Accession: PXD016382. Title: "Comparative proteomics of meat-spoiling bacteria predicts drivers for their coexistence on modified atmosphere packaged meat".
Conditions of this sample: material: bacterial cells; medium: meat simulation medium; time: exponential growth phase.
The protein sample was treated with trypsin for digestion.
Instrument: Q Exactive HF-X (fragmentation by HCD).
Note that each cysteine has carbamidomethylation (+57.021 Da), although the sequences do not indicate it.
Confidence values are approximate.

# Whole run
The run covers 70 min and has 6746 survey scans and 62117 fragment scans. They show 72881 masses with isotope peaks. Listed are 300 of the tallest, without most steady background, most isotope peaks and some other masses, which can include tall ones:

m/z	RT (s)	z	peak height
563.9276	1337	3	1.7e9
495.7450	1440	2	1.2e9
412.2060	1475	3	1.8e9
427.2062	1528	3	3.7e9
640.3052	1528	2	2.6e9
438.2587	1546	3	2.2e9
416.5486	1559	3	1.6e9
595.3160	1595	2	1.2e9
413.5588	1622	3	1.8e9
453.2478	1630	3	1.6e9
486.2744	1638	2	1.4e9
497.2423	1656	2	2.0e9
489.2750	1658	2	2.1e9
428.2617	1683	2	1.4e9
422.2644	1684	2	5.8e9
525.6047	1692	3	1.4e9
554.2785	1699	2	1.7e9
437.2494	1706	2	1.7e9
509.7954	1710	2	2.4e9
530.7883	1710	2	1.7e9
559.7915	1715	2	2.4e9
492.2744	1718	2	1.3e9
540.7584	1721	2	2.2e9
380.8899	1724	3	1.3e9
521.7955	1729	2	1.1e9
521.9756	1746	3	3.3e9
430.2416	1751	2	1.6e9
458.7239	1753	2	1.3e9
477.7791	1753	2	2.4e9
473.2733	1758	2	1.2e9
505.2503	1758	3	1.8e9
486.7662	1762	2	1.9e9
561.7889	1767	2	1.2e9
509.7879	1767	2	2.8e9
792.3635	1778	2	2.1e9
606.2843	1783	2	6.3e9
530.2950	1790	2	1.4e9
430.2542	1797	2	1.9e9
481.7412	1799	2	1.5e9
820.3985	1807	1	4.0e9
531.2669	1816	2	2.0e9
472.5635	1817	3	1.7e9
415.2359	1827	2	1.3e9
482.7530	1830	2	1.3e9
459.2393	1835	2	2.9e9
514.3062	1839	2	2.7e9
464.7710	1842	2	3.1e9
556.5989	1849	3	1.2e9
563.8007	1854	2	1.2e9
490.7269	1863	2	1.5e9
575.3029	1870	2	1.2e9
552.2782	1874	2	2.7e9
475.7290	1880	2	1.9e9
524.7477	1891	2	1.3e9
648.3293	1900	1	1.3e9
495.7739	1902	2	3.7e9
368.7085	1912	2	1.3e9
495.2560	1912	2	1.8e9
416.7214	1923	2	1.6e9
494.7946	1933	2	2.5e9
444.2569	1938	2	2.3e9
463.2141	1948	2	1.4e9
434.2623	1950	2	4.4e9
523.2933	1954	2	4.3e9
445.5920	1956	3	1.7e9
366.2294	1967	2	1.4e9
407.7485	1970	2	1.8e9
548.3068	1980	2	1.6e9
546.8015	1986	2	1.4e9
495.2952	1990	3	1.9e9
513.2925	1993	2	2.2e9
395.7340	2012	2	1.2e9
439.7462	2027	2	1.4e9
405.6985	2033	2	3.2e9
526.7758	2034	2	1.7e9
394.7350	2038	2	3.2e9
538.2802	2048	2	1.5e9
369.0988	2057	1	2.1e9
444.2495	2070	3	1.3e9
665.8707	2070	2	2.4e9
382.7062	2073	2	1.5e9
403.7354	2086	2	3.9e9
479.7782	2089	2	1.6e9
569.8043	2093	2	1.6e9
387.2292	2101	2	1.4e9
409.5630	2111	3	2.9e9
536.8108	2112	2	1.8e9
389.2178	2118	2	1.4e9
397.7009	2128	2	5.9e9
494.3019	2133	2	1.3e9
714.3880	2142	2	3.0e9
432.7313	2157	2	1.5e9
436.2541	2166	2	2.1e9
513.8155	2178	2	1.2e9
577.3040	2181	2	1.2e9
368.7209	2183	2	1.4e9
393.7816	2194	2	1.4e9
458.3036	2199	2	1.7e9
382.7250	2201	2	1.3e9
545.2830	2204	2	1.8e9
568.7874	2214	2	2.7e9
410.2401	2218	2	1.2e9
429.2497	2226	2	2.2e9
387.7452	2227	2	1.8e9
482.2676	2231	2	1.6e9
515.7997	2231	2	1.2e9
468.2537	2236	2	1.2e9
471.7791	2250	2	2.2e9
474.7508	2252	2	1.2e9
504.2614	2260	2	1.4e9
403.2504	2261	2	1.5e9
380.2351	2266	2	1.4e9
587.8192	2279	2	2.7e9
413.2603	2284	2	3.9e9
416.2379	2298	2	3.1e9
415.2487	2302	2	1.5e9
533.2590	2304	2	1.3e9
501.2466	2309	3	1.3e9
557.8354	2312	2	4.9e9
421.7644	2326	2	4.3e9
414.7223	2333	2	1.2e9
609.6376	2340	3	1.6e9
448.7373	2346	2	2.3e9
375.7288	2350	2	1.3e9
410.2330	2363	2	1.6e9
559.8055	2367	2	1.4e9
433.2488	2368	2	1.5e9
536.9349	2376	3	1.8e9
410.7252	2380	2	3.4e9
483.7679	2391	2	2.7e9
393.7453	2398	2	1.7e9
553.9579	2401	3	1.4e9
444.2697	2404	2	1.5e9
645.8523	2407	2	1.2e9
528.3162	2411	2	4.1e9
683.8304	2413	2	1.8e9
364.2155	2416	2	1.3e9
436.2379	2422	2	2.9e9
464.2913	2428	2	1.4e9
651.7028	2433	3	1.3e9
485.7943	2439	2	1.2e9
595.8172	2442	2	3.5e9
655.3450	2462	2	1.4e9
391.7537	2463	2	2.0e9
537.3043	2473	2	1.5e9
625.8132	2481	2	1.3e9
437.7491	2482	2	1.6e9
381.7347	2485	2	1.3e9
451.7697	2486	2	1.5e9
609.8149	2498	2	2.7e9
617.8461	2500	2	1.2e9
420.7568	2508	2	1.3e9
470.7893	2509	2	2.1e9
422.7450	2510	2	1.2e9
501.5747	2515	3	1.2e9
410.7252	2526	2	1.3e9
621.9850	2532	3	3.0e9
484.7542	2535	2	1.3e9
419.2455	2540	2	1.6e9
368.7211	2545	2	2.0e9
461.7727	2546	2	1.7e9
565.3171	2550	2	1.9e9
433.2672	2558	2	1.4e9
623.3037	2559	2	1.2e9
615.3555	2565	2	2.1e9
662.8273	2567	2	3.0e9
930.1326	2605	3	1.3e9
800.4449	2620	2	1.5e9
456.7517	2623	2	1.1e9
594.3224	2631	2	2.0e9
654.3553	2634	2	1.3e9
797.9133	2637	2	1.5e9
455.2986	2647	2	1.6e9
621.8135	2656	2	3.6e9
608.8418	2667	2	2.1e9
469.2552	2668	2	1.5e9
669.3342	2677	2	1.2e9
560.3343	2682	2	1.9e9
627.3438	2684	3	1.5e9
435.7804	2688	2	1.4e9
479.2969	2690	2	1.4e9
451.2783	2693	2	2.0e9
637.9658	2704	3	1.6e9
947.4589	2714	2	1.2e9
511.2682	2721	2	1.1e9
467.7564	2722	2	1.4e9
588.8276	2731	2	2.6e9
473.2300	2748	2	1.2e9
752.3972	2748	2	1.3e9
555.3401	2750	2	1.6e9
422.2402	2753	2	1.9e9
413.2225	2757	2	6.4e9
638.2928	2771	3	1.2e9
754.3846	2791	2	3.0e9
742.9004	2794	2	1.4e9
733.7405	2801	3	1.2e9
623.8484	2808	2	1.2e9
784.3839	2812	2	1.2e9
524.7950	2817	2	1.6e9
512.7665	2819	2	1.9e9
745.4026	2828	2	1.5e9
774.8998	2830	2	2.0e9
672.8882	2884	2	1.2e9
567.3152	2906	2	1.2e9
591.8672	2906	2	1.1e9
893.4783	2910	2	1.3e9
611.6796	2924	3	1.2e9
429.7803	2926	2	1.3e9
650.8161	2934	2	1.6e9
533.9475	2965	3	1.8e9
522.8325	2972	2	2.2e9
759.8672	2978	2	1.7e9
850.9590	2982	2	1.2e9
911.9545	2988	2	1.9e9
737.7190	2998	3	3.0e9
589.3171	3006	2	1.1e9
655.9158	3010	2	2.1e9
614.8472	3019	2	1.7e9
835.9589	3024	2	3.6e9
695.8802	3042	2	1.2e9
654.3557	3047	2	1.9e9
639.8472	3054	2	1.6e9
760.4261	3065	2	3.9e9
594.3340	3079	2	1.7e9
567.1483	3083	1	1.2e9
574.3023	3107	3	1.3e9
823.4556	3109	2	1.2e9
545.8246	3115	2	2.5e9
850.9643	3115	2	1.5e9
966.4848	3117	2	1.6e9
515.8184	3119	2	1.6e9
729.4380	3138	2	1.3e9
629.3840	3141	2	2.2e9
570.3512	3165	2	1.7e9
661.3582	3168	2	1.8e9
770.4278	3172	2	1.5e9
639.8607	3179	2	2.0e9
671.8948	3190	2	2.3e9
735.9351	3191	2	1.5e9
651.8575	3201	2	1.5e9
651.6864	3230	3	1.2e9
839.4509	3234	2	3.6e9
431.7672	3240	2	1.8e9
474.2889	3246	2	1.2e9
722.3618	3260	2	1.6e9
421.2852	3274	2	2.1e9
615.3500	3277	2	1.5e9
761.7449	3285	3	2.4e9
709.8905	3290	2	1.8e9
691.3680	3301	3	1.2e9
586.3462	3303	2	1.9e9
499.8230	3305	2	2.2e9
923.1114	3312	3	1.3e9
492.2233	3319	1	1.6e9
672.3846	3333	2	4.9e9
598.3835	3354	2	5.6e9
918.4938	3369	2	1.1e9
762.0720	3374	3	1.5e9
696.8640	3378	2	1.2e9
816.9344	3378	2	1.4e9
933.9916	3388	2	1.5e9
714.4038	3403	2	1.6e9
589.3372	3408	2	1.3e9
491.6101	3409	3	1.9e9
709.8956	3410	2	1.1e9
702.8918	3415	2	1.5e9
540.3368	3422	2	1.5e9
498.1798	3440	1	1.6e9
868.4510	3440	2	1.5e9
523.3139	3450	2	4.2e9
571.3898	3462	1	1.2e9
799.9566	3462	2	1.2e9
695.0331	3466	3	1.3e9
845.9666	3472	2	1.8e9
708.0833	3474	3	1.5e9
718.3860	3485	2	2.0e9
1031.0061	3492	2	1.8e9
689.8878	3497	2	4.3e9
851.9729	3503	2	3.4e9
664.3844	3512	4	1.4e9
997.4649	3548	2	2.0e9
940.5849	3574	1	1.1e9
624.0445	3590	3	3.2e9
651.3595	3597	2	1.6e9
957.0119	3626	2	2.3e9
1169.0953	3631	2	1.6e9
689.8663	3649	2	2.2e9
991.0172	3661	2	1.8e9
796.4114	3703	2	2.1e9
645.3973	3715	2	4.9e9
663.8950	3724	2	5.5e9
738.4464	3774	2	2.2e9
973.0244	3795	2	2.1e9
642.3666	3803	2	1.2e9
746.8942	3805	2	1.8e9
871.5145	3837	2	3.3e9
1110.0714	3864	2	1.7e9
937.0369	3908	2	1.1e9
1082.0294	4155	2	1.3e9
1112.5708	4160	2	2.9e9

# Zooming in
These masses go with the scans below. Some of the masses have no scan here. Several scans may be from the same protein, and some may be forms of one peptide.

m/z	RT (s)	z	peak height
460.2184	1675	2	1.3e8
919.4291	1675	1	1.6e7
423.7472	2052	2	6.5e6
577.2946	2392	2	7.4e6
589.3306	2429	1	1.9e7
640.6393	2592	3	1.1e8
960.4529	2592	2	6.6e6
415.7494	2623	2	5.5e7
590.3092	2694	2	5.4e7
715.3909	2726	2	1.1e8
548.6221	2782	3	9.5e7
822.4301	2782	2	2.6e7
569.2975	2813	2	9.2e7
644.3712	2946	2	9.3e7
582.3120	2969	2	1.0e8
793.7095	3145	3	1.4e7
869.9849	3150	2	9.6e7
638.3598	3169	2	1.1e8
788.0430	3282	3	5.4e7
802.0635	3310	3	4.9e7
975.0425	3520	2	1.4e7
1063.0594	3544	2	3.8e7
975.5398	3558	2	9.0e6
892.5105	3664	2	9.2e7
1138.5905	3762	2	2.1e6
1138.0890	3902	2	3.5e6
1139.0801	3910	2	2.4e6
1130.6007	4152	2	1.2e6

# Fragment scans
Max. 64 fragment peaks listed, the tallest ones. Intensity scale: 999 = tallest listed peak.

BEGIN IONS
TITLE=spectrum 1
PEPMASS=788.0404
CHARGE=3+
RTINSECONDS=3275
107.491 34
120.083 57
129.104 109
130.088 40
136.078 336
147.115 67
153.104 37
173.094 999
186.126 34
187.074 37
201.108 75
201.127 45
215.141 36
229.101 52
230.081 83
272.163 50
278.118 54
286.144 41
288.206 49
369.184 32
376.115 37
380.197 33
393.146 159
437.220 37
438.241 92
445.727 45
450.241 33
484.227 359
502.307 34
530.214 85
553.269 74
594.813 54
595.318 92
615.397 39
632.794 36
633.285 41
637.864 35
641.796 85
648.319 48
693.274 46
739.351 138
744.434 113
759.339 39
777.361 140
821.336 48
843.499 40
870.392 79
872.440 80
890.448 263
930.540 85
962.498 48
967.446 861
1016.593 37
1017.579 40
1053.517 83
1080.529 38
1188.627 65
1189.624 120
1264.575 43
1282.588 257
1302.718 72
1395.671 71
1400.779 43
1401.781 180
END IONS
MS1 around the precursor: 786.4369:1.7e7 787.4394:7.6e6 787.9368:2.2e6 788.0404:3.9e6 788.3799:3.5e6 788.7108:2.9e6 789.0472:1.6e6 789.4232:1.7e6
Top hit: EIHGPNELYNDIPMWDYQK
Estimated probability: 50%
Other possibilities: EIHGPNEIYNDIPMWDYQK (confidence 50%)
Leucine and isoleucine cannot be told apart here.
Assigned peaks (best match):
- y1-H2O, 129.104
- y1-NH3, 130.088
- immonium Y, 136.078
- y1, 147.115
- int. PM-CO, 201.108
- a2, 215.141
- int. PM, 229.101
- int. ND, 230.081
- int. YN, 278.118
- b3, 380.197
- int. YND, 393.146
- b4, 437.220
- y3, 438.241
- b8++, 445.727
- y7++, 484.227
- int. PMWD, 530.214
- y4, 553.269
- b11-H2O++, 632.794
- b11-NH3++, 633.285
- b11++, 641.796
- b6, 648.319
- int. PMWDY, 693.274
- y5, 739.351
- b7, 777.361
- int. PMWDYQ, 821.336
- y6, 870.392
- b8-H2O, 872.440
- b8, 890.448
- y7, 967.446
- b9, 1053.517
- y8, 1080.529
- b11-H2O, 1264.575
- b11, 1282.588
- b12, 1395.671

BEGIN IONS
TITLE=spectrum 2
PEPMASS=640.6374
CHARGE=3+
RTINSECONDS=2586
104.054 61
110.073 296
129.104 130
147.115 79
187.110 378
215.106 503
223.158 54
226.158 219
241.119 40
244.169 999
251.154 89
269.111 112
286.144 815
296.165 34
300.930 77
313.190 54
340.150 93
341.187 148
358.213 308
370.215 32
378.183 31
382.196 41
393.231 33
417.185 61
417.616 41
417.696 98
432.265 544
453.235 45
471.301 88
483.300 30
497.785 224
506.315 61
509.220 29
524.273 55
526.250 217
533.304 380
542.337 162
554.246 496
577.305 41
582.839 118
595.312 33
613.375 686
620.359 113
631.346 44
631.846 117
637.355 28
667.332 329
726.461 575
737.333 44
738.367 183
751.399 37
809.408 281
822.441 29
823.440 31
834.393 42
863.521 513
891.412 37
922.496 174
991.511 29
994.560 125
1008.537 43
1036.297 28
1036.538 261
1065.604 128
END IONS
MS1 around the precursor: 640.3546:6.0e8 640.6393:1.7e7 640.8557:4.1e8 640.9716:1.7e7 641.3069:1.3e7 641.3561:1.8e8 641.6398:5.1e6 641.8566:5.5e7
Top hit: IGDGHFVTMAGPCSVESR
Estimated probability: 90%
Assigned peaks:
- immonium M, 104.054
- immonium H, 110.073
- b3, 286.144
- y7++, 417.696
- y5, 577.305
- y6, 737.333
- b8-H2O, 809.408
- y7, 834.393
- y8, 891.412
Likely co-fragmented peptide: DVAMHIAAINPK/2 at m/z 640.36, with y1 147.115, b2 215.106, y2 244.169, y3 358.213, b4 417.185, y4 471.301, y5 542.337, b5 554.246, y6 613.375, b6 667.332, y7 726.461, b7 738.367, y8 863.521, b9 922.496, y9 994.560, b10 1036.538, y10 1065.604

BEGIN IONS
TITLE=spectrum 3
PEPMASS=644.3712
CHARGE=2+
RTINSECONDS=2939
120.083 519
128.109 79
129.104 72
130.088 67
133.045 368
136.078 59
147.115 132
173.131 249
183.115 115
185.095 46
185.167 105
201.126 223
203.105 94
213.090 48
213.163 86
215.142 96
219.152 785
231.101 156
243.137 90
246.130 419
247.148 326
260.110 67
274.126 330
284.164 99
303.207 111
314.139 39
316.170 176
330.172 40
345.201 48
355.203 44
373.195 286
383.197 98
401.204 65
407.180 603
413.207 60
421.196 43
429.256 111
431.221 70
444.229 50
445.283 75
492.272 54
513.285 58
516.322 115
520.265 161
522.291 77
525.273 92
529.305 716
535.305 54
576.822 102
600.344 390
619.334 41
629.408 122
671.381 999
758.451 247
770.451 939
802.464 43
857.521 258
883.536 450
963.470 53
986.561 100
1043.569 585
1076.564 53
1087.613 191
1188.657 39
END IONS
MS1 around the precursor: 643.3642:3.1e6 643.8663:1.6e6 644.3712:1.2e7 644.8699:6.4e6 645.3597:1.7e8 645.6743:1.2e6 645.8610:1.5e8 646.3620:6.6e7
Top hit: VTTEVELANALK
Estimated probability: 99%
Assigned peaks:
- y1-H2O, 129.104
- y1-NH3, 130.088
- y1, 147.115
- a2, 173.131
- b2-H2O, 183.115
- b2, 201.126
- b3-H2O, 284.164
- b4-H2O, 413.207
- b4, 431.221
- y4, 445.283
- y5, 516.322
- y10-H2O++, 535.305
- y6, 629.408
- y7, 758.451
- y8, 857.521
- y9, 986.561
- y10, 1087.613
- y11, 1188.657
Likely co-fragmented peptide: FVCLVAAPEGVK/2 at m/z 645.36, with b2 247.148, y3 303.207, b3 407.180, b4 520.265, y5 529.305, y6 600.344, b5 619.334, y7 671.381, y8 770.451, y9 883.536, y10 1043.569

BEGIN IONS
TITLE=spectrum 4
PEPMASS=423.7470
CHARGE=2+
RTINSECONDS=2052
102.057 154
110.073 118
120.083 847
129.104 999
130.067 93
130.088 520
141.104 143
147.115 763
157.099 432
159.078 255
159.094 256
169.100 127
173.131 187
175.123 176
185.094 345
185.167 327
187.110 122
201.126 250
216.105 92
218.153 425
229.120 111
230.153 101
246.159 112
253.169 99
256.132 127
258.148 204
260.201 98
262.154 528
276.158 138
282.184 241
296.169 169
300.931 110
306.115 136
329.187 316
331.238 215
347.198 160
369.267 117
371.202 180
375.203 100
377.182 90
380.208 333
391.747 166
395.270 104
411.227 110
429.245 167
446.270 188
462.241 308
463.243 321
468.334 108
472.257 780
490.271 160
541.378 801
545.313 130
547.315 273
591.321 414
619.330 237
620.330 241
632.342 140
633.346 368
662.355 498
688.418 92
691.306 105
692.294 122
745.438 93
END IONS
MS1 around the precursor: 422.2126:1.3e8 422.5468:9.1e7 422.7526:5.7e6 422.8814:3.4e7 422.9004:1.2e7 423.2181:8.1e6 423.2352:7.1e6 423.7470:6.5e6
Top hit: TGM[+15.9949]PIALK
Estimated probability: 99%
Assigned peaks:
- y1-H2O, 129.104
- y1-NH3, 130.088
- y1, 147.115
- b2, 159.078
- y2, 260.201
- b3, 306.115
- y3, 331.238
- precursor-CH4SO++, 391.747
- y5, 541.378
- y6, 688.418
- y7, 745.438
Likely co-fragmented peptide: RIVVEQGIEAR/3 at m/z 423.92, with y1 175.123, y2 246.159, b3 369.267, y3 375.203, b4 468.334, y5 545.313

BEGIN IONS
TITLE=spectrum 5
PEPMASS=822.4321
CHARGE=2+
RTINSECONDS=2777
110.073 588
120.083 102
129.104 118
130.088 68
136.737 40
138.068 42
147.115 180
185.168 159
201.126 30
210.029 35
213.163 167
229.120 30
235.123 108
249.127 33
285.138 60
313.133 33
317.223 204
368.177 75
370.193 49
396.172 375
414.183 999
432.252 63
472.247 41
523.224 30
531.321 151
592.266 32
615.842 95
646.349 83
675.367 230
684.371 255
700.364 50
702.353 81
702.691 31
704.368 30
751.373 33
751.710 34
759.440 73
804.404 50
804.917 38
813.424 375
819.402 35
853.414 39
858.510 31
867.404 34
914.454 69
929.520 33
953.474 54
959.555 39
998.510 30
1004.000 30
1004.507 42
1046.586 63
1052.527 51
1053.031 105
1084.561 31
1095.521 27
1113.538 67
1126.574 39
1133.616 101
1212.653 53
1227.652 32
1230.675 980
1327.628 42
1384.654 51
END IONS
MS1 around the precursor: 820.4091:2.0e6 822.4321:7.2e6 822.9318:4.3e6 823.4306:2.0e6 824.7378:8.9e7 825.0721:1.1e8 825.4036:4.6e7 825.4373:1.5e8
Top hit: EFHPSSTVIDVDGIK
Estimated probability: 99%
Assigned peaks:
- immonium H, 110.073
- immonium F, 120.083
- y1-H2O, 129.104
- y1-NH3, 130.088
- y1, 147.115
- int. VI-CO, 185.168
- int. TV, 201.126
- int. VI, 213.163
- int. ID, 229.120
- int. HP, 235.123
- a2, 249.127
- int. FH, 285.138
- y3, 317.223
- b3-H2O, 396.172
- b3, 414.183
- y4, 432.252
- int. PSSTV, 472.247
- y5, 531.321
- y12++, 615.842
- y6, 646.349
- y13-H2O++, 675.367
- y13++, 684.371
- y7, 759.440
- precursor-H2O++, 813.424
- y8, 858.510
- b8-H2O, 867.404
- y9, 959.555
- b9, 998.510
- y10, 1046.586
- b10-H2O, 1095.521
- b10, 1113.538
- y11, 1133.616
- y12, 1230.675
- b12, 1327.628
- b13, 1384.654

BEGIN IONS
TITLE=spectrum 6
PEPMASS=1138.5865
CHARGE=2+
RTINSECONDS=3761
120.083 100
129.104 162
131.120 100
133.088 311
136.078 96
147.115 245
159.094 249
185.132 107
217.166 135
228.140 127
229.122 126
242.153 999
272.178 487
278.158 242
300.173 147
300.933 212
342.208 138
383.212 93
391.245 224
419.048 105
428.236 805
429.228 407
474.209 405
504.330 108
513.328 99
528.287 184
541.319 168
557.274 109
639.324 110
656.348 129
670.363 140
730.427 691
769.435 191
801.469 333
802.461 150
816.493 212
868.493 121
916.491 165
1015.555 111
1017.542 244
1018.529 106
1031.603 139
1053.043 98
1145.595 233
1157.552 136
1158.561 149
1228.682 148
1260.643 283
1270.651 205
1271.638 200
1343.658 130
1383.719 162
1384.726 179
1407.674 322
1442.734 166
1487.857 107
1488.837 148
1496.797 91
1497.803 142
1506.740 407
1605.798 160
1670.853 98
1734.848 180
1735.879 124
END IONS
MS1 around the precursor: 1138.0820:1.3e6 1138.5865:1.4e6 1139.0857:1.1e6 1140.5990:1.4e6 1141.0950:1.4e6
Top hit: LQWIEVVM[+15.9949]DQTDAPELLMK isolated at M+1
Estimated probability: 99%
Assigned peaks:
- y1-H2O, 129.104
- y1, 147.115
- immonium W, 159.094
- int. EV, 229.122
- b2, 242.153
- int. WI-CO, 272.178
- y2, 278.158
- int. WI, 300.173
- int. IEV, 342.208
- y3, 391.245
- b3, 428.236
- y4, 504.330
- a4, 513.328
- int. WIEV, 528.287
- b4, 541.319
- b5, 670.363
- y6, 730.427
- b6, 769.435
- y7, 801.469
- b7, 868.493
- y8, 916.491
- b8, 1015.555
- y9, 1017.542
- y10, 1145.595
- y11, 1260.643
- y12, 1407.674
- y13-CH4SO, 1442.734
- y13, 1506.740
- y14, 1605.798
- y15-CH4SO, 1670.853
- y15, 1734.848

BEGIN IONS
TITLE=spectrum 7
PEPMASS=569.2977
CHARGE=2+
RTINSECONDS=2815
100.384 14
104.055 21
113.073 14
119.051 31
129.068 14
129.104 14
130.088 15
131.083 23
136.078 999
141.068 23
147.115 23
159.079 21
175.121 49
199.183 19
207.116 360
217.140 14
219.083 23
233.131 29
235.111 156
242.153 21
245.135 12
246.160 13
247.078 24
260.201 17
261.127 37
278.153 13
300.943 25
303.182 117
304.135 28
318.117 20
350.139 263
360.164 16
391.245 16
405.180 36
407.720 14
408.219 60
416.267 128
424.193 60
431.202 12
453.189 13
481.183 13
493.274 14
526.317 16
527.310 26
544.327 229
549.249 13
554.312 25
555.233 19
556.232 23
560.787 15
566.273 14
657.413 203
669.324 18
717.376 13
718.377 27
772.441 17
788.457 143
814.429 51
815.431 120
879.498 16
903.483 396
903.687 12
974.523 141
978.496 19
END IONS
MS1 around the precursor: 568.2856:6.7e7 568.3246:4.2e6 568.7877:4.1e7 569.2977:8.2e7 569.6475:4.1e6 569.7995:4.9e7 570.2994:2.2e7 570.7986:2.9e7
Top hit: YADMLQIGAR
Estimated probability: 99%
Assigned peaks:
- immonium M, 104.055
- int. GA, 129.068
- immonium Y, 136.078
- y1, 175.121
- a2, 207.116
- int. ML-CO, 217.140
- int. DM-CO, 219.083
- b2, 235.111
- int. LQ, 242.153
- int. ML, 245.135
- y2, 246.160
- int. DM, 247.078
- y3, 303.182
- int. ADM, 318.117
- b3, 350.139
- int. DML, 360.164
- y4, 416.267
- int. ADML, 431.202
- a4, 453.189
- b4, 481.183
- y5, 544.327
- precursor-NH3++, 560.787
- y6, 657.413
- y7, 788.457
- y8, 903.483
- y9, 974.523

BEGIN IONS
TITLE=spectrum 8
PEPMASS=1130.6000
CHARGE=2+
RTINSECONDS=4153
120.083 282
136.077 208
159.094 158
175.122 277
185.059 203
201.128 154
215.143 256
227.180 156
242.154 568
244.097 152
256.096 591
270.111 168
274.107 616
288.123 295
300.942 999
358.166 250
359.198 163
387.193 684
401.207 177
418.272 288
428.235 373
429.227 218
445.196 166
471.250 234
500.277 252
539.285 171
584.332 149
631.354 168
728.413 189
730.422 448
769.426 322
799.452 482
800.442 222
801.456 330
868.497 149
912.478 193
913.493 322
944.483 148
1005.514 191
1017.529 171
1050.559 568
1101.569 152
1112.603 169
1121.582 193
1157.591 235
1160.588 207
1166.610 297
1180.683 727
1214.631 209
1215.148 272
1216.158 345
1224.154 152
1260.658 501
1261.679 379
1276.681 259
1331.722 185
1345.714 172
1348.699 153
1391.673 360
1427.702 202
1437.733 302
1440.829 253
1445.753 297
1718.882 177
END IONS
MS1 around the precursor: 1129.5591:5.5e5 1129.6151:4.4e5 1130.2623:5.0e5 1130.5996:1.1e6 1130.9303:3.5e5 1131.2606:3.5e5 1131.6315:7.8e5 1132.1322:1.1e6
Top hit: LQWIEVVMDQTDAPELLMK isolated at M+1
Estimated probability: 75%
Assigned peaks:
- immonium W, 159.094
- b2, 242.154
- b3, 428.235
- y6, 730.422
- b6, 769.426
- y7, 801.456
- b7, 868.497
- y9, 1017.529
- precursor-NH3++, 1121.582
- y12, 1391.673

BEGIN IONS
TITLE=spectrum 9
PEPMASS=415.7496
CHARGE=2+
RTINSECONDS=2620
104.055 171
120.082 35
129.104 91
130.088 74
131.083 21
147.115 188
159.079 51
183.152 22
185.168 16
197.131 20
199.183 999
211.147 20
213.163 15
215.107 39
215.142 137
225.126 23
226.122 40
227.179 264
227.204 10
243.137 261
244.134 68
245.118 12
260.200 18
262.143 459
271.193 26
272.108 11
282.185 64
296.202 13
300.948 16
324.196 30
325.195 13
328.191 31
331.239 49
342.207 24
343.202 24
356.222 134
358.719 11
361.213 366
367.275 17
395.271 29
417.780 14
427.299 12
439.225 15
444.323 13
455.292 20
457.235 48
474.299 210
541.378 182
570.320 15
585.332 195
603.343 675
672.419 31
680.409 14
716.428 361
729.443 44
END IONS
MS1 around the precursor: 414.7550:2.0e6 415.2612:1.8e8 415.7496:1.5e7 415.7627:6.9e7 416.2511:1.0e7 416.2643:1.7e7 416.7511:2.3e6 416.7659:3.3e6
Relative to scan 4, the neutral mass is about 15.99 Da lighter. The peaks in common include scan 4's b2, y1, y2, y3 and y5. Shifted by that mass: that scan's y6 to 672.419, y7 to 729.443.
Top hit: TGMPIALK
Estimated probability: 99%
Assigned peaks:
- immonium M, 104.055
- y1-H2O, 129.104
- y1-NH3, 130.088
- a2, 131.083
- y1, 147.115
- b2, 159.079
- y2, 260.200
- y5++, 271.193
- b3-H2O, 272.108
- y3, 331.239
- y4-NH3, 427.299
- y4, 444.323
- y5, 541.378
- y6, 672.419
- y7, 729.443

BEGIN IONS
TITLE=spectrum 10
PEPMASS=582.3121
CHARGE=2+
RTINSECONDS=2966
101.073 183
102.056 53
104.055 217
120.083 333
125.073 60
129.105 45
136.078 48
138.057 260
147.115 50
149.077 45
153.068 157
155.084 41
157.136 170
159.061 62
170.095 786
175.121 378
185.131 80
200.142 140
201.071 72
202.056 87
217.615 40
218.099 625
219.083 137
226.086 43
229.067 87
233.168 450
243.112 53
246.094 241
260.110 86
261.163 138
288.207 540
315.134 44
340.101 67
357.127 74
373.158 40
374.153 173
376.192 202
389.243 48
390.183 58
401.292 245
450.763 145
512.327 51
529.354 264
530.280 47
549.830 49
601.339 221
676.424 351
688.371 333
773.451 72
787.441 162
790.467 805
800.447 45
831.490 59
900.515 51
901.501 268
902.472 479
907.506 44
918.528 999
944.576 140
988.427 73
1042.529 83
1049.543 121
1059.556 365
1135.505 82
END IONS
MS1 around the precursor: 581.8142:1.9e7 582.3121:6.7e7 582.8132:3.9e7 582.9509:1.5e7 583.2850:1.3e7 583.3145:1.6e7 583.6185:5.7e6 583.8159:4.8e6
Top hit: NMQNFQLLR
Estimated probability: 99%
Assigned peaks:
- immonium Q, 101.073
- immonium M, 104.055
- immonium F, 120.083
- y1, 175.121
- a2, 218.099
- b2-NH3, 229.067
- int. QN, 243.112
- b2, 246.094
- int. MQ, 260.110
- y2, 288.207
- b3-NH3, 357.127
- b3, 374.153
- int. QNF, 390.183
- y3, 401.292
- y4-NH3, 512.327
- y4, 529.354
- y5, 676.424
- y6, 790.467
- y7-NH3, 901.501
- y7, 918.528
Likely co-fragmented peptide: IFDVSPTDIR/2 at m/z 581.82, with b2 261.163, b3 376.192, y5 601.339, y6 688.371, y7 787.441, y8 902.472, y9 1049.543

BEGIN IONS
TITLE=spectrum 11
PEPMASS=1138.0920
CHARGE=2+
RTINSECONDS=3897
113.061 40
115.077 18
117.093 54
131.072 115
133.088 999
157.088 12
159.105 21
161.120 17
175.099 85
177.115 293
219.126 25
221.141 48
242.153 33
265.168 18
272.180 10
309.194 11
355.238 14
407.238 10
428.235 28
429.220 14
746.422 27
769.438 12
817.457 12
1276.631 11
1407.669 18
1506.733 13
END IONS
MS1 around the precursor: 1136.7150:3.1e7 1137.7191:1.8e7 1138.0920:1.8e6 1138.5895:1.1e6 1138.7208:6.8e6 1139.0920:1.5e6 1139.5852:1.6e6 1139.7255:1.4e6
Top hit: LQWIEVVMDQTDAPELLM[+15.9949]K
Estimated probability: 90%
Assigned peaks:
- b2, 242.153
- y3, 407.238
- b3, 428.235
- y6, 746.422
- b6, 769.438
- y7, 817.457
- y11, 1276.631
- y12, 1407.669
- y13, 1506.733

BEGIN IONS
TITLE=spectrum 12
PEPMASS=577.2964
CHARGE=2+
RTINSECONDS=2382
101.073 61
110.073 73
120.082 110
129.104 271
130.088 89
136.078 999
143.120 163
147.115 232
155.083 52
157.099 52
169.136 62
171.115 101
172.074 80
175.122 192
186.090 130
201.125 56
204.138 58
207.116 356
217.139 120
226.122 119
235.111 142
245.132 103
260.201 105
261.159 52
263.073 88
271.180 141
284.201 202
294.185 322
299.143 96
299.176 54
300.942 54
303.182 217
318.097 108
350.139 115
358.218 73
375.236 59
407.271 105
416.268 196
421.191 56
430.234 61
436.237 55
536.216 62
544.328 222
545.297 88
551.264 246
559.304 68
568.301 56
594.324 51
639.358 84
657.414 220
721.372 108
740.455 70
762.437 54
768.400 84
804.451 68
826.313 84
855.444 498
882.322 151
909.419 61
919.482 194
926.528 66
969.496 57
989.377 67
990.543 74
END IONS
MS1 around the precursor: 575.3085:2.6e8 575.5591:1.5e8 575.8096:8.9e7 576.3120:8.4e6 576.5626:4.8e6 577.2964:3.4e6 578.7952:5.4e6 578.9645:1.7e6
Compared with scan 7, this peptide measures about 16.00 Da heavier. Recurring here: scan 7's b2, b3, y1, y3, y4, y5 and y6. Moved by the same mass: scan 7's y7 to 804.451, y8 to 919.482.
Top hit: YADM[+15.9949]LQIGAR
Estimated probability: 99%
Assigned peaks:
- immonium Q, 101.073
- immonium Y, 136.078
- y1, 175.122
- a2, 207.116
- b2, 235.111
- int. QIG, 299.176
- y3, 303.182
- b3, 350.139
- y4, 416.268
- y5, 544.328
- precursor-CH4SO++, 545.297
- y6, 657.414
- y7-CH4SO, 740.455
- y7, 804.451
- y8, 919.482

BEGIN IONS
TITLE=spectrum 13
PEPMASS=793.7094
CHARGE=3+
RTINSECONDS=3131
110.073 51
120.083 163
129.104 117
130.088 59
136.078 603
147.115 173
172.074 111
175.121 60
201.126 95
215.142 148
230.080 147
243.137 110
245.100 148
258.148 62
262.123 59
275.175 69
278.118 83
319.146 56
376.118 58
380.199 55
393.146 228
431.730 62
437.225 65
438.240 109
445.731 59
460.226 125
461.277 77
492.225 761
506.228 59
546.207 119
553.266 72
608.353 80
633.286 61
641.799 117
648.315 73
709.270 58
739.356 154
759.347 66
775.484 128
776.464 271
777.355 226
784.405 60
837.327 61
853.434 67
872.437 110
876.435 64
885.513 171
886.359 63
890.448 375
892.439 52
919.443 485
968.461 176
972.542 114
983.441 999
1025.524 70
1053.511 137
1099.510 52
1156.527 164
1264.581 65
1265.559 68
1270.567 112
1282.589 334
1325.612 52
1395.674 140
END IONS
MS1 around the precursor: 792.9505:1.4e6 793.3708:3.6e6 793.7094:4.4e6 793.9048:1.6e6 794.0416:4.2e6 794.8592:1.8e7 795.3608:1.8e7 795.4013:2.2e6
Top hit: EIHGPNELYNDIPM[+15.9949]WDYQK isolated at M+1
Estimated probability: 50%
Other possibilities: EIHGPNEIYNDIPM[+15.9949]WDYQK isolated at M+1 (confidence 50%)
Leucine and isoleucine cannot be told apart here.
Assigned peaks (best match):
- immonium H, 110.073
- y1-H2O, 129.104
- y1-NH3, 130.088
- immonium Y, 136.078
- y1, 147.115
- a2, 215.142
- int. ND, 230.080
- b2, 243.137
- int. PM[+15.9949], 245.100
- y2-NH3, 258.148
- y2, 275.175
- int. YN, 278.118
- b3, 380.199
- int. YND, 393.146
- b4, 437.225
- y3, 438.240
- b8++, 445.731
- y7-CH4SO++, 460.226
- y7++, 492.225
- int. LYND, 506.228
- int. PM[+15.9949]WD, 546.207
- y4, 553.266
- b11-NH3++, 633.286
- b11++, 641.799
- b6, 648.315
- int. PM[+15.9949]WDY, 709.270
- y5, 739.356
- b7-H2O, 759.347
- b7, 777.355
- b8-H2O, 872.437
- b8, 890.448
- y7-CH4SO, 919.443
- y7, 983.441
- a9, 1025.524
- b9, 1053.511
- b11-H2O, 1264.581
- b11-NH3, 1265.559
- b11, 1282.589
- y10, 1325.612
- b12, 1395.674

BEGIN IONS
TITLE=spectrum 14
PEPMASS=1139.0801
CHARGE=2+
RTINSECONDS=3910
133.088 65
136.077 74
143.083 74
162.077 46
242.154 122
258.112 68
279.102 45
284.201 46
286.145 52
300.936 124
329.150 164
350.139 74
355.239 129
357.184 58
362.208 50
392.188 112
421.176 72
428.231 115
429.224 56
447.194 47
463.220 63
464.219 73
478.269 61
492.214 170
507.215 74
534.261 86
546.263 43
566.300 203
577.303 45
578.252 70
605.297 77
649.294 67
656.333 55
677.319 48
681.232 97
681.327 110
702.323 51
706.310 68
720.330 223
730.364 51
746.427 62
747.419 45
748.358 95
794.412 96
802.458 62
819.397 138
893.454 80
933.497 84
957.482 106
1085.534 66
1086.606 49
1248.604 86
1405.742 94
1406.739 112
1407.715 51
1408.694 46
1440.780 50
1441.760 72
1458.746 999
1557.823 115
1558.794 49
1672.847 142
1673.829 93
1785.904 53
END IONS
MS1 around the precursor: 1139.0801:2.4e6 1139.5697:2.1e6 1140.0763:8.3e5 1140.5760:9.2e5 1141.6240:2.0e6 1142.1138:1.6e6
Top hit: not identified

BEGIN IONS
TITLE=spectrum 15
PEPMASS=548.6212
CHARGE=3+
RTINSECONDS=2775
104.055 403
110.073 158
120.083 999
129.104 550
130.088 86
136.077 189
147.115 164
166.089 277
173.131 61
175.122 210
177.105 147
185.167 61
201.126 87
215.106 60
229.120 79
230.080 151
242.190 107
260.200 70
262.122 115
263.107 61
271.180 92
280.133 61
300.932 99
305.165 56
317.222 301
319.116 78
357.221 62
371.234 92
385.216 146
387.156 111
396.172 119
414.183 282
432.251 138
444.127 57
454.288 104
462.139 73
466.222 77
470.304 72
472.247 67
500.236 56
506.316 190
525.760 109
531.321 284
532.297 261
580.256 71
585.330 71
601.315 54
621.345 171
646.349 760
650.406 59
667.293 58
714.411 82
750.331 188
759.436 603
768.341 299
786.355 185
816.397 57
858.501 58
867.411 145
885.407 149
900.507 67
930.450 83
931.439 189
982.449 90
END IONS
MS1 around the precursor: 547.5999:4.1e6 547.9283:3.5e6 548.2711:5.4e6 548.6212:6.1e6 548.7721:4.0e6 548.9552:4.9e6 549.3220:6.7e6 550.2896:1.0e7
Same neutral mass as scan 5, in a different charge state and at about the same time. Shared peaks include scan 5's b3, y1, y3, y4, y5, y6, y7 and y8.
Top hit: EFHPSSTVIDVDGIK
Estimated probability: 99%
Assigned peaks:
- immonium H, 110.073
- immonium F, 120.083
- y1-H2O, 129.104
- y1-NH3, 130.088
- y1, 147.115
- int. TV-CO, 173.131
- int. TV, 201.126
- int. DV, 215.106
- int. ID, 229.120
- y2-H2O, 242.190
- y2, 260.200
- y3, 317.222
- int. VDGI, 385.216
- int. DVDG, 387.156
- b3-H2O, 396.172
- b3, 414.183
- y4, 432.251
- int. PSSTV, 472.247
- y5, 531.321
- b5-H2O, 580.256
- int. PSSTVI, 585.330
- y6, 646.349
- b6-H2O, 667.293
- y7, 759.436
- b7-H2O, 768.341
- b7, 786.355
- y8, 858.501
- b8-H2O, 867.411

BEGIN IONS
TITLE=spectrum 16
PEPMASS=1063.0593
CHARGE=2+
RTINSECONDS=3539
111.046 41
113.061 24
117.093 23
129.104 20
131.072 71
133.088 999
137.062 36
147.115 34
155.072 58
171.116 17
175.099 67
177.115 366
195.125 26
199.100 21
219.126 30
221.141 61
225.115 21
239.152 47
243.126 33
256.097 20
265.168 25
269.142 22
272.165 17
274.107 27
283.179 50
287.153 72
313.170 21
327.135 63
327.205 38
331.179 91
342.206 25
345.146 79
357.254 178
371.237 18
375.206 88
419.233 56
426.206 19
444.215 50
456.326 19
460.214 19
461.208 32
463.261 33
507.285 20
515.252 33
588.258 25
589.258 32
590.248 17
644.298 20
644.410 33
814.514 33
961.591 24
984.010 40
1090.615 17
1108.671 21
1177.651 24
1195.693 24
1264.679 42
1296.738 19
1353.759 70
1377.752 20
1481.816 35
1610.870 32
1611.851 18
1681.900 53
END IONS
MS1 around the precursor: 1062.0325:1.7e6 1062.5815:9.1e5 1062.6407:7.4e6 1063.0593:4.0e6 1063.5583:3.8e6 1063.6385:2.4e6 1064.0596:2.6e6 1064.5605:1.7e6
Top hit: GDTAVAEQGTSFFGLSTVPLK
Estimated probability: 99%
Assigned peaks:
- y1-H2O, 129.104
- y1, 147.115
- b3-H2O, 256.097
- int. TAV, 272.165
- b3, 274.107
- b4-H2O, 327.135
- b4, 345.146
- y3, 357.254
- b5-H2O, 426.206
- b5, 444.215
- y4, 456.326
- b6, 515.252
- b7, 644.298
- y6, 644.410
- y8, 814.514
- y9, 961.591
- y11, 1195.693
- y12, 1296.738
- y13, 1353.759
- y14, 1481.816
- y15, 1610.870
- y16, 1681.900

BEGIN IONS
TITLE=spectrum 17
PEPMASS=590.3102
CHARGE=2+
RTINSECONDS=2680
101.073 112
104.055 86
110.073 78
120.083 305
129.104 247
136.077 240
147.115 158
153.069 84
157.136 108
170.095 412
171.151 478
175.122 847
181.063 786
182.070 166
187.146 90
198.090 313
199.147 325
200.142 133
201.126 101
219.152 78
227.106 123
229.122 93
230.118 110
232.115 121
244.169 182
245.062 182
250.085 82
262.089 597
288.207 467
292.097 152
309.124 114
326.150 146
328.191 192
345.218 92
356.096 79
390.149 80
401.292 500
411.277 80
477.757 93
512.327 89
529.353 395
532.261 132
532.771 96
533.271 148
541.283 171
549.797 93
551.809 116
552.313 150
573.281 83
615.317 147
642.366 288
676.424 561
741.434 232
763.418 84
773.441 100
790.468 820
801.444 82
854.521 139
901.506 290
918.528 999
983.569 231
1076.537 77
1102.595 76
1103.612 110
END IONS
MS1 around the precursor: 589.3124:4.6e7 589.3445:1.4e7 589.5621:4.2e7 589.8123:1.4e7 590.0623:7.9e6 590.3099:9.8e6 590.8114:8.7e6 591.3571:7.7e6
Relative to scan 10, this peptide measures about 16.00 Da heavier. The peaks in common include scan 10's y1, y2, y3, y4, y5, y6 and y7. Shifted by that mass: that scan's b2 to 262.089, b3 to 390.149.
Top hit: NM[+15.9949]QNFQLLR
Estimated probability: 99%
Assigned peaks:
- immonium Q, 101.073
- immonium M, 104.055
- immonium F, 120.083
- y1, 175.122
- b2-CH4SO, 198.090
- b2-NH3, 245.062
- b2, 262.089
- y2, 288.207
- b3-CH4SO, 326.150
- b3, 390.149
- y3, 401.292
- y4-NH3, 512.327
- y4, 529.353
- y5, 676.424
- y6-NH3, 773.441
- y6, 790.468
- y7-NH3, 901.506
- y7, 918.528

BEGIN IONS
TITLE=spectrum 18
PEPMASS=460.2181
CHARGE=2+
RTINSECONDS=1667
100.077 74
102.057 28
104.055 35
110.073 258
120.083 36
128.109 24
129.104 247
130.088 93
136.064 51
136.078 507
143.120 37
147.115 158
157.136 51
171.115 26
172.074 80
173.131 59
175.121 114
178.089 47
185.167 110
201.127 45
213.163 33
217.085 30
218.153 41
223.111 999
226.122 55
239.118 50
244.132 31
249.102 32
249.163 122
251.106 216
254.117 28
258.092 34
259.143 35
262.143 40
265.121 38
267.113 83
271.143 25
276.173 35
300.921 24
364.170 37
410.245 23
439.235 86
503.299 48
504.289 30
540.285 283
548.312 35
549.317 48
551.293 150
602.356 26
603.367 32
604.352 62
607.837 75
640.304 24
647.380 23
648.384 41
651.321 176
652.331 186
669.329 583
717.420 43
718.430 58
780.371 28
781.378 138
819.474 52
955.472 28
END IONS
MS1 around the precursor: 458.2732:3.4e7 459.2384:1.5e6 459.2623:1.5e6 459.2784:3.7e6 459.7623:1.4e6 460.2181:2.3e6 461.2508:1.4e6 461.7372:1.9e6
Top hit: SYETYTR
Estimated probability: 90%
Assigned peaks:
- immonium E, 102.057
- immonium Y, 136.078
- y1, 175.121
- a2, 223.111
- b2, 251.106
- y2-NH3, 259.143
- int. TY, 265.121
- y2, 276.173
- y3, 439.235
- y4, 540.285
- y5-H2O, 651.321
- y5, 669.329

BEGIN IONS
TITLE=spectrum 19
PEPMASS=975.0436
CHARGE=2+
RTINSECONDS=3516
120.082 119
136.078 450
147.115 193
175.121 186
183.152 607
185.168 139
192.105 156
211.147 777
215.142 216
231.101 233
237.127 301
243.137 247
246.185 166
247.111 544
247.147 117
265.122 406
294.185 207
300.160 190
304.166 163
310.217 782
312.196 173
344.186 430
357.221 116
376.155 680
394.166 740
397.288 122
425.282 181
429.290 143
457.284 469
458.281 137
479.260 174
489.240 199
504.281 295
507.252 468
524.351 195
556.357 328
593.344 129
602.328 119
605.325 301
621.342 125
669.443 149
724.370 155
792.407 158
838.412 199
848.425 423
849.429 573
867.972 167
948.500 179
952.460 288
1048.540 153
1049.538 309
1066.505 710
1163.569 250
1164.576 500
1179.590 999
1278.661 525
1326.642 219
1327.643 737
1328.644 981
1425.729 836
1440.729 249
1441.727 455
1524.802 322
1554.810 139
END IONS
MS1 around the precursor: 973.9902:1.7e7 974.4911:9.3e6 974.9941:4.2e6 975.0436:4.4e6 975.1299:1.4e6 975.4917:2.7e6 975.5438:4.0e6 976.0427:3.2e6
Top hit: LTPIVFVINNNGYTVER
Estimated probability: 99%
Assigned peaks:
- immonium F, 120.082
- immonium Y, 136.078
- y1, 175.121
- b2, 215.142
- b3-H2O, 294.185
- y2, 304.166
- int. PIV, 310.217
- b3, 312.196
- a4, 397.288
- b4, 425.282
- int. PIVF, 457.284
- y4, 504.281
- b5, 524.351
- int. PIVFV, 556.357
- int. PIVFVI, 669.443
- y6, 724.370
- y7, 838.412
- y15++, 867.972
- y8, 952.460
- y9, 1066.505
- y10, 1179.590
- y11, 1278.661
- y12, 1425.729
- y13, 1524.802
Likely co-fragmented peptide: YTELLYDTVGWTEEVK/2 at m/z 973.48, with y1 147.115, y2 246.185, b2 265.122, b3 394.166, b4 507.252, y5 605.325, y7 848.425, y9 1048.540, y10 1163.569, y11 1326.642

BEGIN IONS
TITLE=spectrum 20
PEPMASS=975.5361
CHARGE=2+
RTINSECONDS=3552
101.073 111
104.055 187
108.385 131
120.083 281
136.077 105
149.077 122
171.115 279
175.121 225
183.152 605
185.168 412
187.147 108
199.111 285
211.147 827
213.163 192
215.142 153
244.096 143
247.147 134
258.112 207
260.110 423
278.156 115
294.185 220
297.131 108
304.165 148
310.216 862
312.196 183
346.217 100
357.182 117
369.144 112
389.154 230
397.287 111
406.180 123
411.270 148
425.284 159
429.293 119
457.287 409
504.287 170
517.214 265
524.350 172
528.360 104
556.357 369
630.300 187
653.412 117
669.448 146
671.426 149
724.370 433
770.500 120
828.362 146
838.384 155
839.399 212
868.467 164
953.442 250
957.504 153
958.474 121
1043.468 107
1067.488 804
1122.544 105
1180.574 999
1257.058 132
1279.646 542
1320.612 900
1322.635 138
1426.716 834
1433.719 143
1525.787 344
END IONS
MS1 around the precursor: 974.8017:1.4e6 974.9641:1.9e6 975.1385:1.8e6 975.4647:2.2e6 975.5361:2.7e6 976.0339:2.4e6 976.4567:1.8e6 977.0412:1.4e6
Top hit: LTPIVFVINNDGYTVER
Estimated probability: 99%
Assigned peaks:
- immonium F, 120.083
- immonium Y, 136.077
- y1, 175.121
- a2, 187.147
- b2, 215.142
- b3-H2O, 294.185
- y2, 304.165
- int. PIV, 310.216
- b3, 312.196
- int. VFV, 346.217
- a4, 397.287
- b4, 425.284
- int. PIVF, 457.287
- y4, 504.287
- b5, 524.350
- int. PIVFV, 556.357
- b6-H2O, 653.412
- b6, 671.426
- y6, 724.370
- b7, 770.500
- y7, 839.399
- y15++, 868.467
- y8, 953.442
- y9, 1067.488
- y10, 1180.574
- y11, 1279.646
- y12, 1426.716
- y13, 1525.787

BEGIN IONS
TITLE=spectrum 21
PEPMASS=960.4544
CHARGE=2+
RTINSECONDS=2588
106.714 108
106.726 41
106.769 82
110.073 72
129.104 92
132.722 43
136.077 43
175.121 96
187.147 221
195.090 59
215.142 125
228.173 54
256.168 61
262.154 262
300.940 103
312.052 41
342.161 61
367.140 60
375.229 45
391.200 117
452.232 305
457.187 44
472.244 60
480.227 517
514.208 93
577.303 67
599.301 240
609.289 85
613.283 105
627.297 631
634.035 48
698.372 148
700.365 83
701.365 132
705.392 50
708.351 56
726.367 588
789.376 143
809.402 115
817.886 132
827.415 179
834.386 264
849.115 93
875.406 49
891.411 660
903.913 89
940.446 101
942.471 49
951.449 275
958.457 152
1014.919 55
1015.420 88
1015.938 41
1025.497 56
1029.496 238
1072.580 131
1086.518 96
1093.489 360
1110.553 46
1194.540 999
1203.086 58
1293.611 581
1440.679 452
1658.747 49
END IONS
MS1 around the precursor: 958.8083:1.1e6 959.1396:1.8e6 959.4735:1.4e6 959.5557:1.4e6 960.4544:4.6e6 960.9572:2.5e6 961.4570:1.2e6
Same neutral mass as scan 2, in a different charge state and at about the same time. The peaks in common include that scan's y5, y7 and y8.
Top hit: IGDGHFVTMAGPCSVESR
Estimated probability: 99%
Assigned peaks:
- immonium H, 110.073
- y1, 175.121
- int. GH, 195.090
- y2, 262.154
- int. GHF, 342.161
- int. GDGH, 367.140
- y3, 391.200
- a5, 452.232
- int. DGHF, 457.187
- b5, 480.227
- y5, 577.303
- a6, 599.301
- b6-H2O, 609.289
- b6, 627.297
- a7, 698.372
- b7-H2O, 708.351
- b7, 726.367
- y14++, 789.376
- b8-H2O, 809.402
- y15++, 817.886
- b8, 827.415
- y7, 834.386
- y16++, 875.406
- y8, 891.411
- y17++, 903.913
- b9-H2O, 940.446
- precursor-H2O++, 951.449
- b9, 958.457
- b10, 1029.496
- b11, 1086.518
- y10, 1093.489
- y11, 1194.540
- y12, 1293.611
- y13, 1440.679
- b16, 1658.747

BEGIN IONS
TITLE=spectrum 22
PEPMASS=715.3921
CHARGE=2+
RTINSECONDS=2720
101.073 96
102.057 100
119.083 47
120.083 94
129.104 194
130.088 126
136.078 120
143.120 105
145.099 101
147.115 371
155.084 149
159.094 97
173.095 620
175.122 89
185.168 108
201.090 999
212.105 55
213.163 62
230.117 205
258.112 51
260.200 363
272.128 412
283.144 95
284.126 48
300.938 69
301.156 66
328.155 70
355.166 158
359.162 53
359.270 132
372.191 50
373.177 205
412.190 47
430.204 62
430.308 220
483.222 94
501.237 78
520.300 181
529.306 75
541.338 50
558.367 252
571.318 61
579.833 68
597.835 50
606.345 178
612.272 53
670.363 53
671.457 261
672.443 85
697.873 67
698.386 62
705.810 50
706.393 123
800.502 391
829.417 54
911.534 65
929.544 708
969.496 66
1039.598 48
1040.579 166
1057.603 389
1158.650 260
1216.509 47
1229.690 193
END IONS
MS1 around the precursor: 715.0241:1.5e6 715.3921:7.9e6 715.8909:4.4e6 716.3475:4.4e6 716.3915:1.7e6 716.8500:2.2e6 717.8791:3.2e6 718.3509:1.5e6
Top hit: AEATQEEIQAVIK
Estimated probability: 99%
Assigned peaks:
- immonium Q, 101.073
- immonium E, 102.057
- y1-H2O, 129.104
- y1-NH3, 130.088
- y1, 147.115
- a2, 173.095
- int. VI-CO, 185.168
- b2, 201.090
- int. TQ-H2O, 212.105
- int. VI, 213.163
- int. TQ, 230.117
- int. QE, 258.112
- y2, 260.200
- b3, 272.128
- int. ATQ-H2O, 283.144
- int. ATQ, 301.156
- b4-H2O, 355.166
- int. TQE, 359.162
- y3, 359.270
- b4, 373.177
- y4, 430.308
- b5-H2O, 483.222
- b5, 501.237
- y9-H2O++, 520.300
- y9++, 529.306
- y5-NH3, 541.338
- y5, 558.367
- y10-NH3++, 571.318
- y10++, 579.833
- y11-H2O++, 606.345
- b6-H2O, 612.272
- y6, 671.457
- y7, 800.502
- y8-H2O, 911.534
- y8, 929.544
- y9-H2O, 1039.598
- y9-NH3, 1040.579
- y9, 1057.603
- y10, 1158.650
- y11, 1229.690

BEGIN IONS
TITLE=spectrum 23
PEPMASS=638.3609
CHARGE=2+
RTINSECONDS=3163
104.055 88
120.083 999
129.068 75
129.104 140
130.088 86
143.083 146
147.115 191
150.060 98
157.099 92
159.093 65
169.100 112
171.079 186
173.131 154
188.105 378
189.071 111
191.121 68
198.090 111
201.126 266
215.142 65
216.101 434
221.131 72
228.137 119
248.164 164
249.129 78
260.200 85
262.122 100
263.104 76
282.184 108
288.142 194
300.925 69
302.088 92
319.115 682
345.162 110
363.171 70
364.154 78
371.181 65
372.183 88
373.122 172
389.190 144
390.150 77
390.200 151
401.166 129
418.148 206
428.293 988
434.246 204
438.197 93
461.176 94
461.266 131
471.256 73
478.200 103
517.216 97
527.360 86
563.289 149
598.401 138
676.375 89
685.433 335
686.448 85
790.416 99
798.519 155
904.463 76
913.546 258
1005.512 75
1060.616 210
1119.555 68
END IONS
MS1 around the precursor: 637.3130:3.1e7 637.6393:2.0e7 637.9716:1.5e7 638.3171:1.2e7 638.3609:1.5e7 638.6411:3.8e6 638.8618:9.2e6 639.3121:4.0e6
Top hit: NTFDLSAVPAIK
Estimated probability: 99%
Assigned peaks:
- immonium F, 120.083
- y1-H2O, 129.104
- y1-NH3, 130.088
- y1, 147.115
- int. PA, 169.100
- int. LS-CO, 173.131
- a2, 188.105
- b2-H2O, 198.090
- int. LS, 201.126
- b2, 216.101
- int. TF-CO, 221.131
- int. TF, 249.129
- y2, 260.200
- int. FD, 263.104
- int. PAI, 282.184
- b3-H2O, 345.162
- b3, 363.171
- int. TFD, 364.154
- y4, 428.293
- b4-NH3, 461.176
- b4, 478.200
- y5, 527.360
- y6, 598.401
- y7, 685.433
- y8, 798.519
- y9, 913.546
- y10, 1060.616

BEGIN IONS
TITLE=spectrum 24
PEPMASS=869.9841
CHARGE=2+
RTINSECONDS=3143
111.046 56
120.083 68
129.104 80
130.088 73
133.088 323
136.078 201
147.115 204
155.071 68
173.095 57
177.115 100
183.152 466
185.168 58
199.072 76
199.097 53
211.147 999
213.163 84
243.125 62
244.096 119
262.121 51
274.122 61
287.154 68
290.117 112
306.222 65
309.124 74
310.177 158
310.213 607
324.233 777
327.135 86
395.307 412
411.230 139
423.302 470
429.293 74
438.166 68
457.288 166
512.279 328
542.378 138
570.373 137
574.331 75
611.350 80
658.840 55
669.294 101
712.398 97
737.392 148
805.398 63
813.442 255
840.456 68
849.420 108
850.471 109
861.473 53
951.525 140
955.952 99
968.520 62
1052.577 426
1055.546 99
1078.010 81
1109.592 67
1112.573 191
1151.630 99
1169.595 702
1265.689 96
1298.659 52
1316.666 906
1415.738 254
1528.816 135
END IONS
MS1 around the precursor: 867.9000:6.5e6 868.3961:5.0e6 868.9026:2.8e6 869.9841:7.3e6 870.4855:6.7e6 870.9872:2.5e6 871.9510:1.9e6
Top hit: LPLVFGGSQQTVTTYK
Estimated probability: 99%
Assigned peaks:
- immonium F, 120.083
- y1-H2O, 129.104
- y1-NH3, 130.088
- immonium Y, 136.078
- y1, 147.115
- a2, 183.152
- int. LV-CO, 185.168
- b2, 211.147
- int. LV, 213.163
- int. FGG, 262.121
- b3-H2O, 306.222
- y2, 310.177
- b3, 324.233
- a4, 395.307
- y3, 411.230
- b4, 423.302
- int. PLVF, 457.288
- y4, 512.279
- a5, 542.378
- b5, 570.373
- y5, 611.350
- y12++, 658.840
- y6, 712.398
- y15++, 813.442
- y7, 840.456
- precursor-NH3++, 861.473
- y8, 968.520
- y9, 1055.546
- y10, 1112.573
- y11, 1169.595
- y12-H2O, 1298.659
- y12, 1316.666
- y13, 1415.738
- y14, 1528.816

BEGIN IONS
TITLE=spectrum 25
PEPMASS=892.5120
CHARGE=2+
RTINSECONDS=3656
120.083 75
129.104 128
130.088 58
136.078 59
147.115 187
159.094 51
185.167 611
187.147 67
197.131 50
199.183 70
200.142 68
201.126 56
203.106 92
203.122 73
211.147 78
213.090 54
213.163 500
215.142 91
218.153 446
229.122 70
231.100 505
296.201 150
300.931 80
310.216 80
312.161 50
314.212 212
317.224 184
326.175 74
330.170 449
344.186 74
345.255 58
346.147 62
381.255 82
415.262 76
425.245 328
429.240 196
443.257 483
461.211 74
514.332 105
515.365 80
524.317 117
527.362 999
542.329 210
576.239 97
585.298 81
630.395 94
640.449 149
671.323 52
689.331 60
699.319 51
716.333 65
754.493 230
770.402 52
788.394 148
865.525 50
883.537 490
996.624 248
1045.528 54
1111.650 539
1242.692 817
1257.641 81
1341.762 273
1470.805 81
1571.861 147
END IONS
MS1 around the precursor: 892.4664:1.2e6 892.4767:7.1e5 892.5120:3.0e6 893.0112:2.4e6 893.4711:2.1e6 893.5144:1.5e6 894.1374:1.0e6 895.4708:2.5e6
Top hit: VITEVMDIENLPLVAK
Estimated probability: 99%
Assigned peaks:
- y1-H2O, 129.104
- y1-NH3, 130.088
- y1, 147.115
- a2, 185.167
- int. IT-CO, 187.147
- int. IT-H2O, 197.131
- y2-H2O, 200.142
- y2-NH3, 201.126
- int. TE-CO, 203.106
- int. LP, 211.147
- int. TE-H2O, 213.090
- b2, 213.163
- int. IT, 215.142
- y2, 218.153
- int. EV, 229.122
- int. TE, 231.100
- b3-H2O, 296.201
- int. PLV, 310.216
- int. TEV-H2O, 312.161
- b3, 314.212
- y3, 317.224
- int. ITE-H2O, 326.175
- int. TEV, 330.170
- int. ITE, 344.186
- int. VMD, 346.147
- int. PLVA, 381.255
- a4, 415.262
- b4-H2O, 425.245
- b4, 443.257
- int. TEVM, 461.211
- a5, 514.332
- b5-H2O, 524.317
- y5, 527.362
- b5, 542.329
- y6, 640.449
- y7, 754.493
- b7, 788.394
- y8-H2O, 865.525
- y8, 883.537
- y9, 996.624
- y10, 1111.650
- y11, 1242.692
- y12, 1341.762
- y13, 1470.805
- y14, 1571.861

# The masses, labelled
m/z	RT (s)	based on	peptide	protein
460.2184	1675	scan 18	SYETYTR	aroF
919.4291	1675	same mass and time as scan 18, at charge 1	SYETYTR	aroF
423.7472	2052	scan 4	TGM[+15.9949]PIALK	aroF
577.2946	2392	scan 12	YADM[+15.9949]LQIGAR	aroF
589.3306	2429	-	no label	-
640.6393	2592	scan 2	IGDGHFVTMAGPCSVESR	aroF
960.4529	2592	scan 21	IGDGHFVTMAGPCSVESR	aroF
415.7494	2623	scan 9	TGMPIALK	aroF
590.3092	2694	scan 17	NM[+15.9949]QNFQLLR	aroF
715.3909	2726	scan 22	AEATQEEIQAVIK	aroF
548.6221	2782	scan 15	EFHPSSTVIDVDGIK	aroF
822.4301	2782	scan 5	EFHPSSTVIDVDGIK	aroF
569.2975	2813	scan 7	YADMLQIGAR	aroF
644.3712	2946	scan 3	VTTEVELANALK	Alpha-keto-acid decarboxylase (A0A7Z8D0E1)
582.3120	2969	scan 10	NMQNFQLLR	aroF
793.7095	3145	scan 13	EIHGPNELYNDIPM[+15.9949]WDYQK isolated at M+1 (I or L uncertain)	Alpha-keto-acid decarboxylase (A0A7Z8D0E1)
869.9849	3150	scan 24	LPLVFGGSQQTVTTYK	Alpha-keto-acid decarboxylase (A0A7Z8D0E1)
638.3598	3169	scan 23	NTFDLSAVPAIK	aroF
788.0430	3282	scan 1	EIHGPNELYNDIPMWDYQK (I or L uncertain)	Alpha-keto-acid decarboxylase (A0A7Z8D0E1)
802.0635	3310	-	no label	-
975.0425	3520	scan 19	LTPIVFVINNNGYTVER	Alpha-keto-acid decarboxylase (A0A7Z8D0E1)
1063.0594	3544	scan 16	GDTAVAEQGTSFFGLSTVPLK	Alpha-keto-acid decarboxylase (A0A7Z8D0E1)
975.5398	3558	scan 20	LTPIVFVINNDGYTVER	Alpha-keto-acid decarboxylase (A0A7Z8D0E1) (or a close relative)
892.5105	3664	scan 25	VITEVMDIENLPLVAK	aroF
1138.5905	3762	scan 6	LQWIEVVM[+15.9949]DQTDAPELLMK isolated at M+1	Alpha-keto-acid decarboxylase (A0A7Z8D0E1)
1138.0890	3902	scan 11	LQWIEVVMDQTDAPELLM[+15.9949]K	Alpha-keto-acid decarboxylase (A0A7Z8D0E1)
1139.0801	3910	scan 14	no label	-
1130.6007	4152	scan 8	LQWIEVVMDQTDAPELLMK isolated at M+1 (uncertain)	Alpha-keto-acid decarboxylase (A0A7Z8D0E1), if the peptide is right

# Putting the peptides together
- Scans 1, 3, 6, 11, 13, 16, 19, 20 and 24: 7 peptides of Alpha-keto-acid decarboxylase (CKN69_04060, A0A7Z8D0E1). These scans cover residues 371-391, 448-511 and 520-538 of its 548 residues. 1 of the peptides could also come from a close relative. Scan 8 may belong here too.
- Scans 2, 4, 5, 7, 9, 10, 12, 15, 17, 18, 21, 22, 23 and 25: 9 peptides of 3-deoxy-7-phosphoheptulonate synthase (aroF, A0A2R8A3V3). These scans cover residues 7-19, 75-107, 161-195, 200-207 and 241-259 of its 338 residues.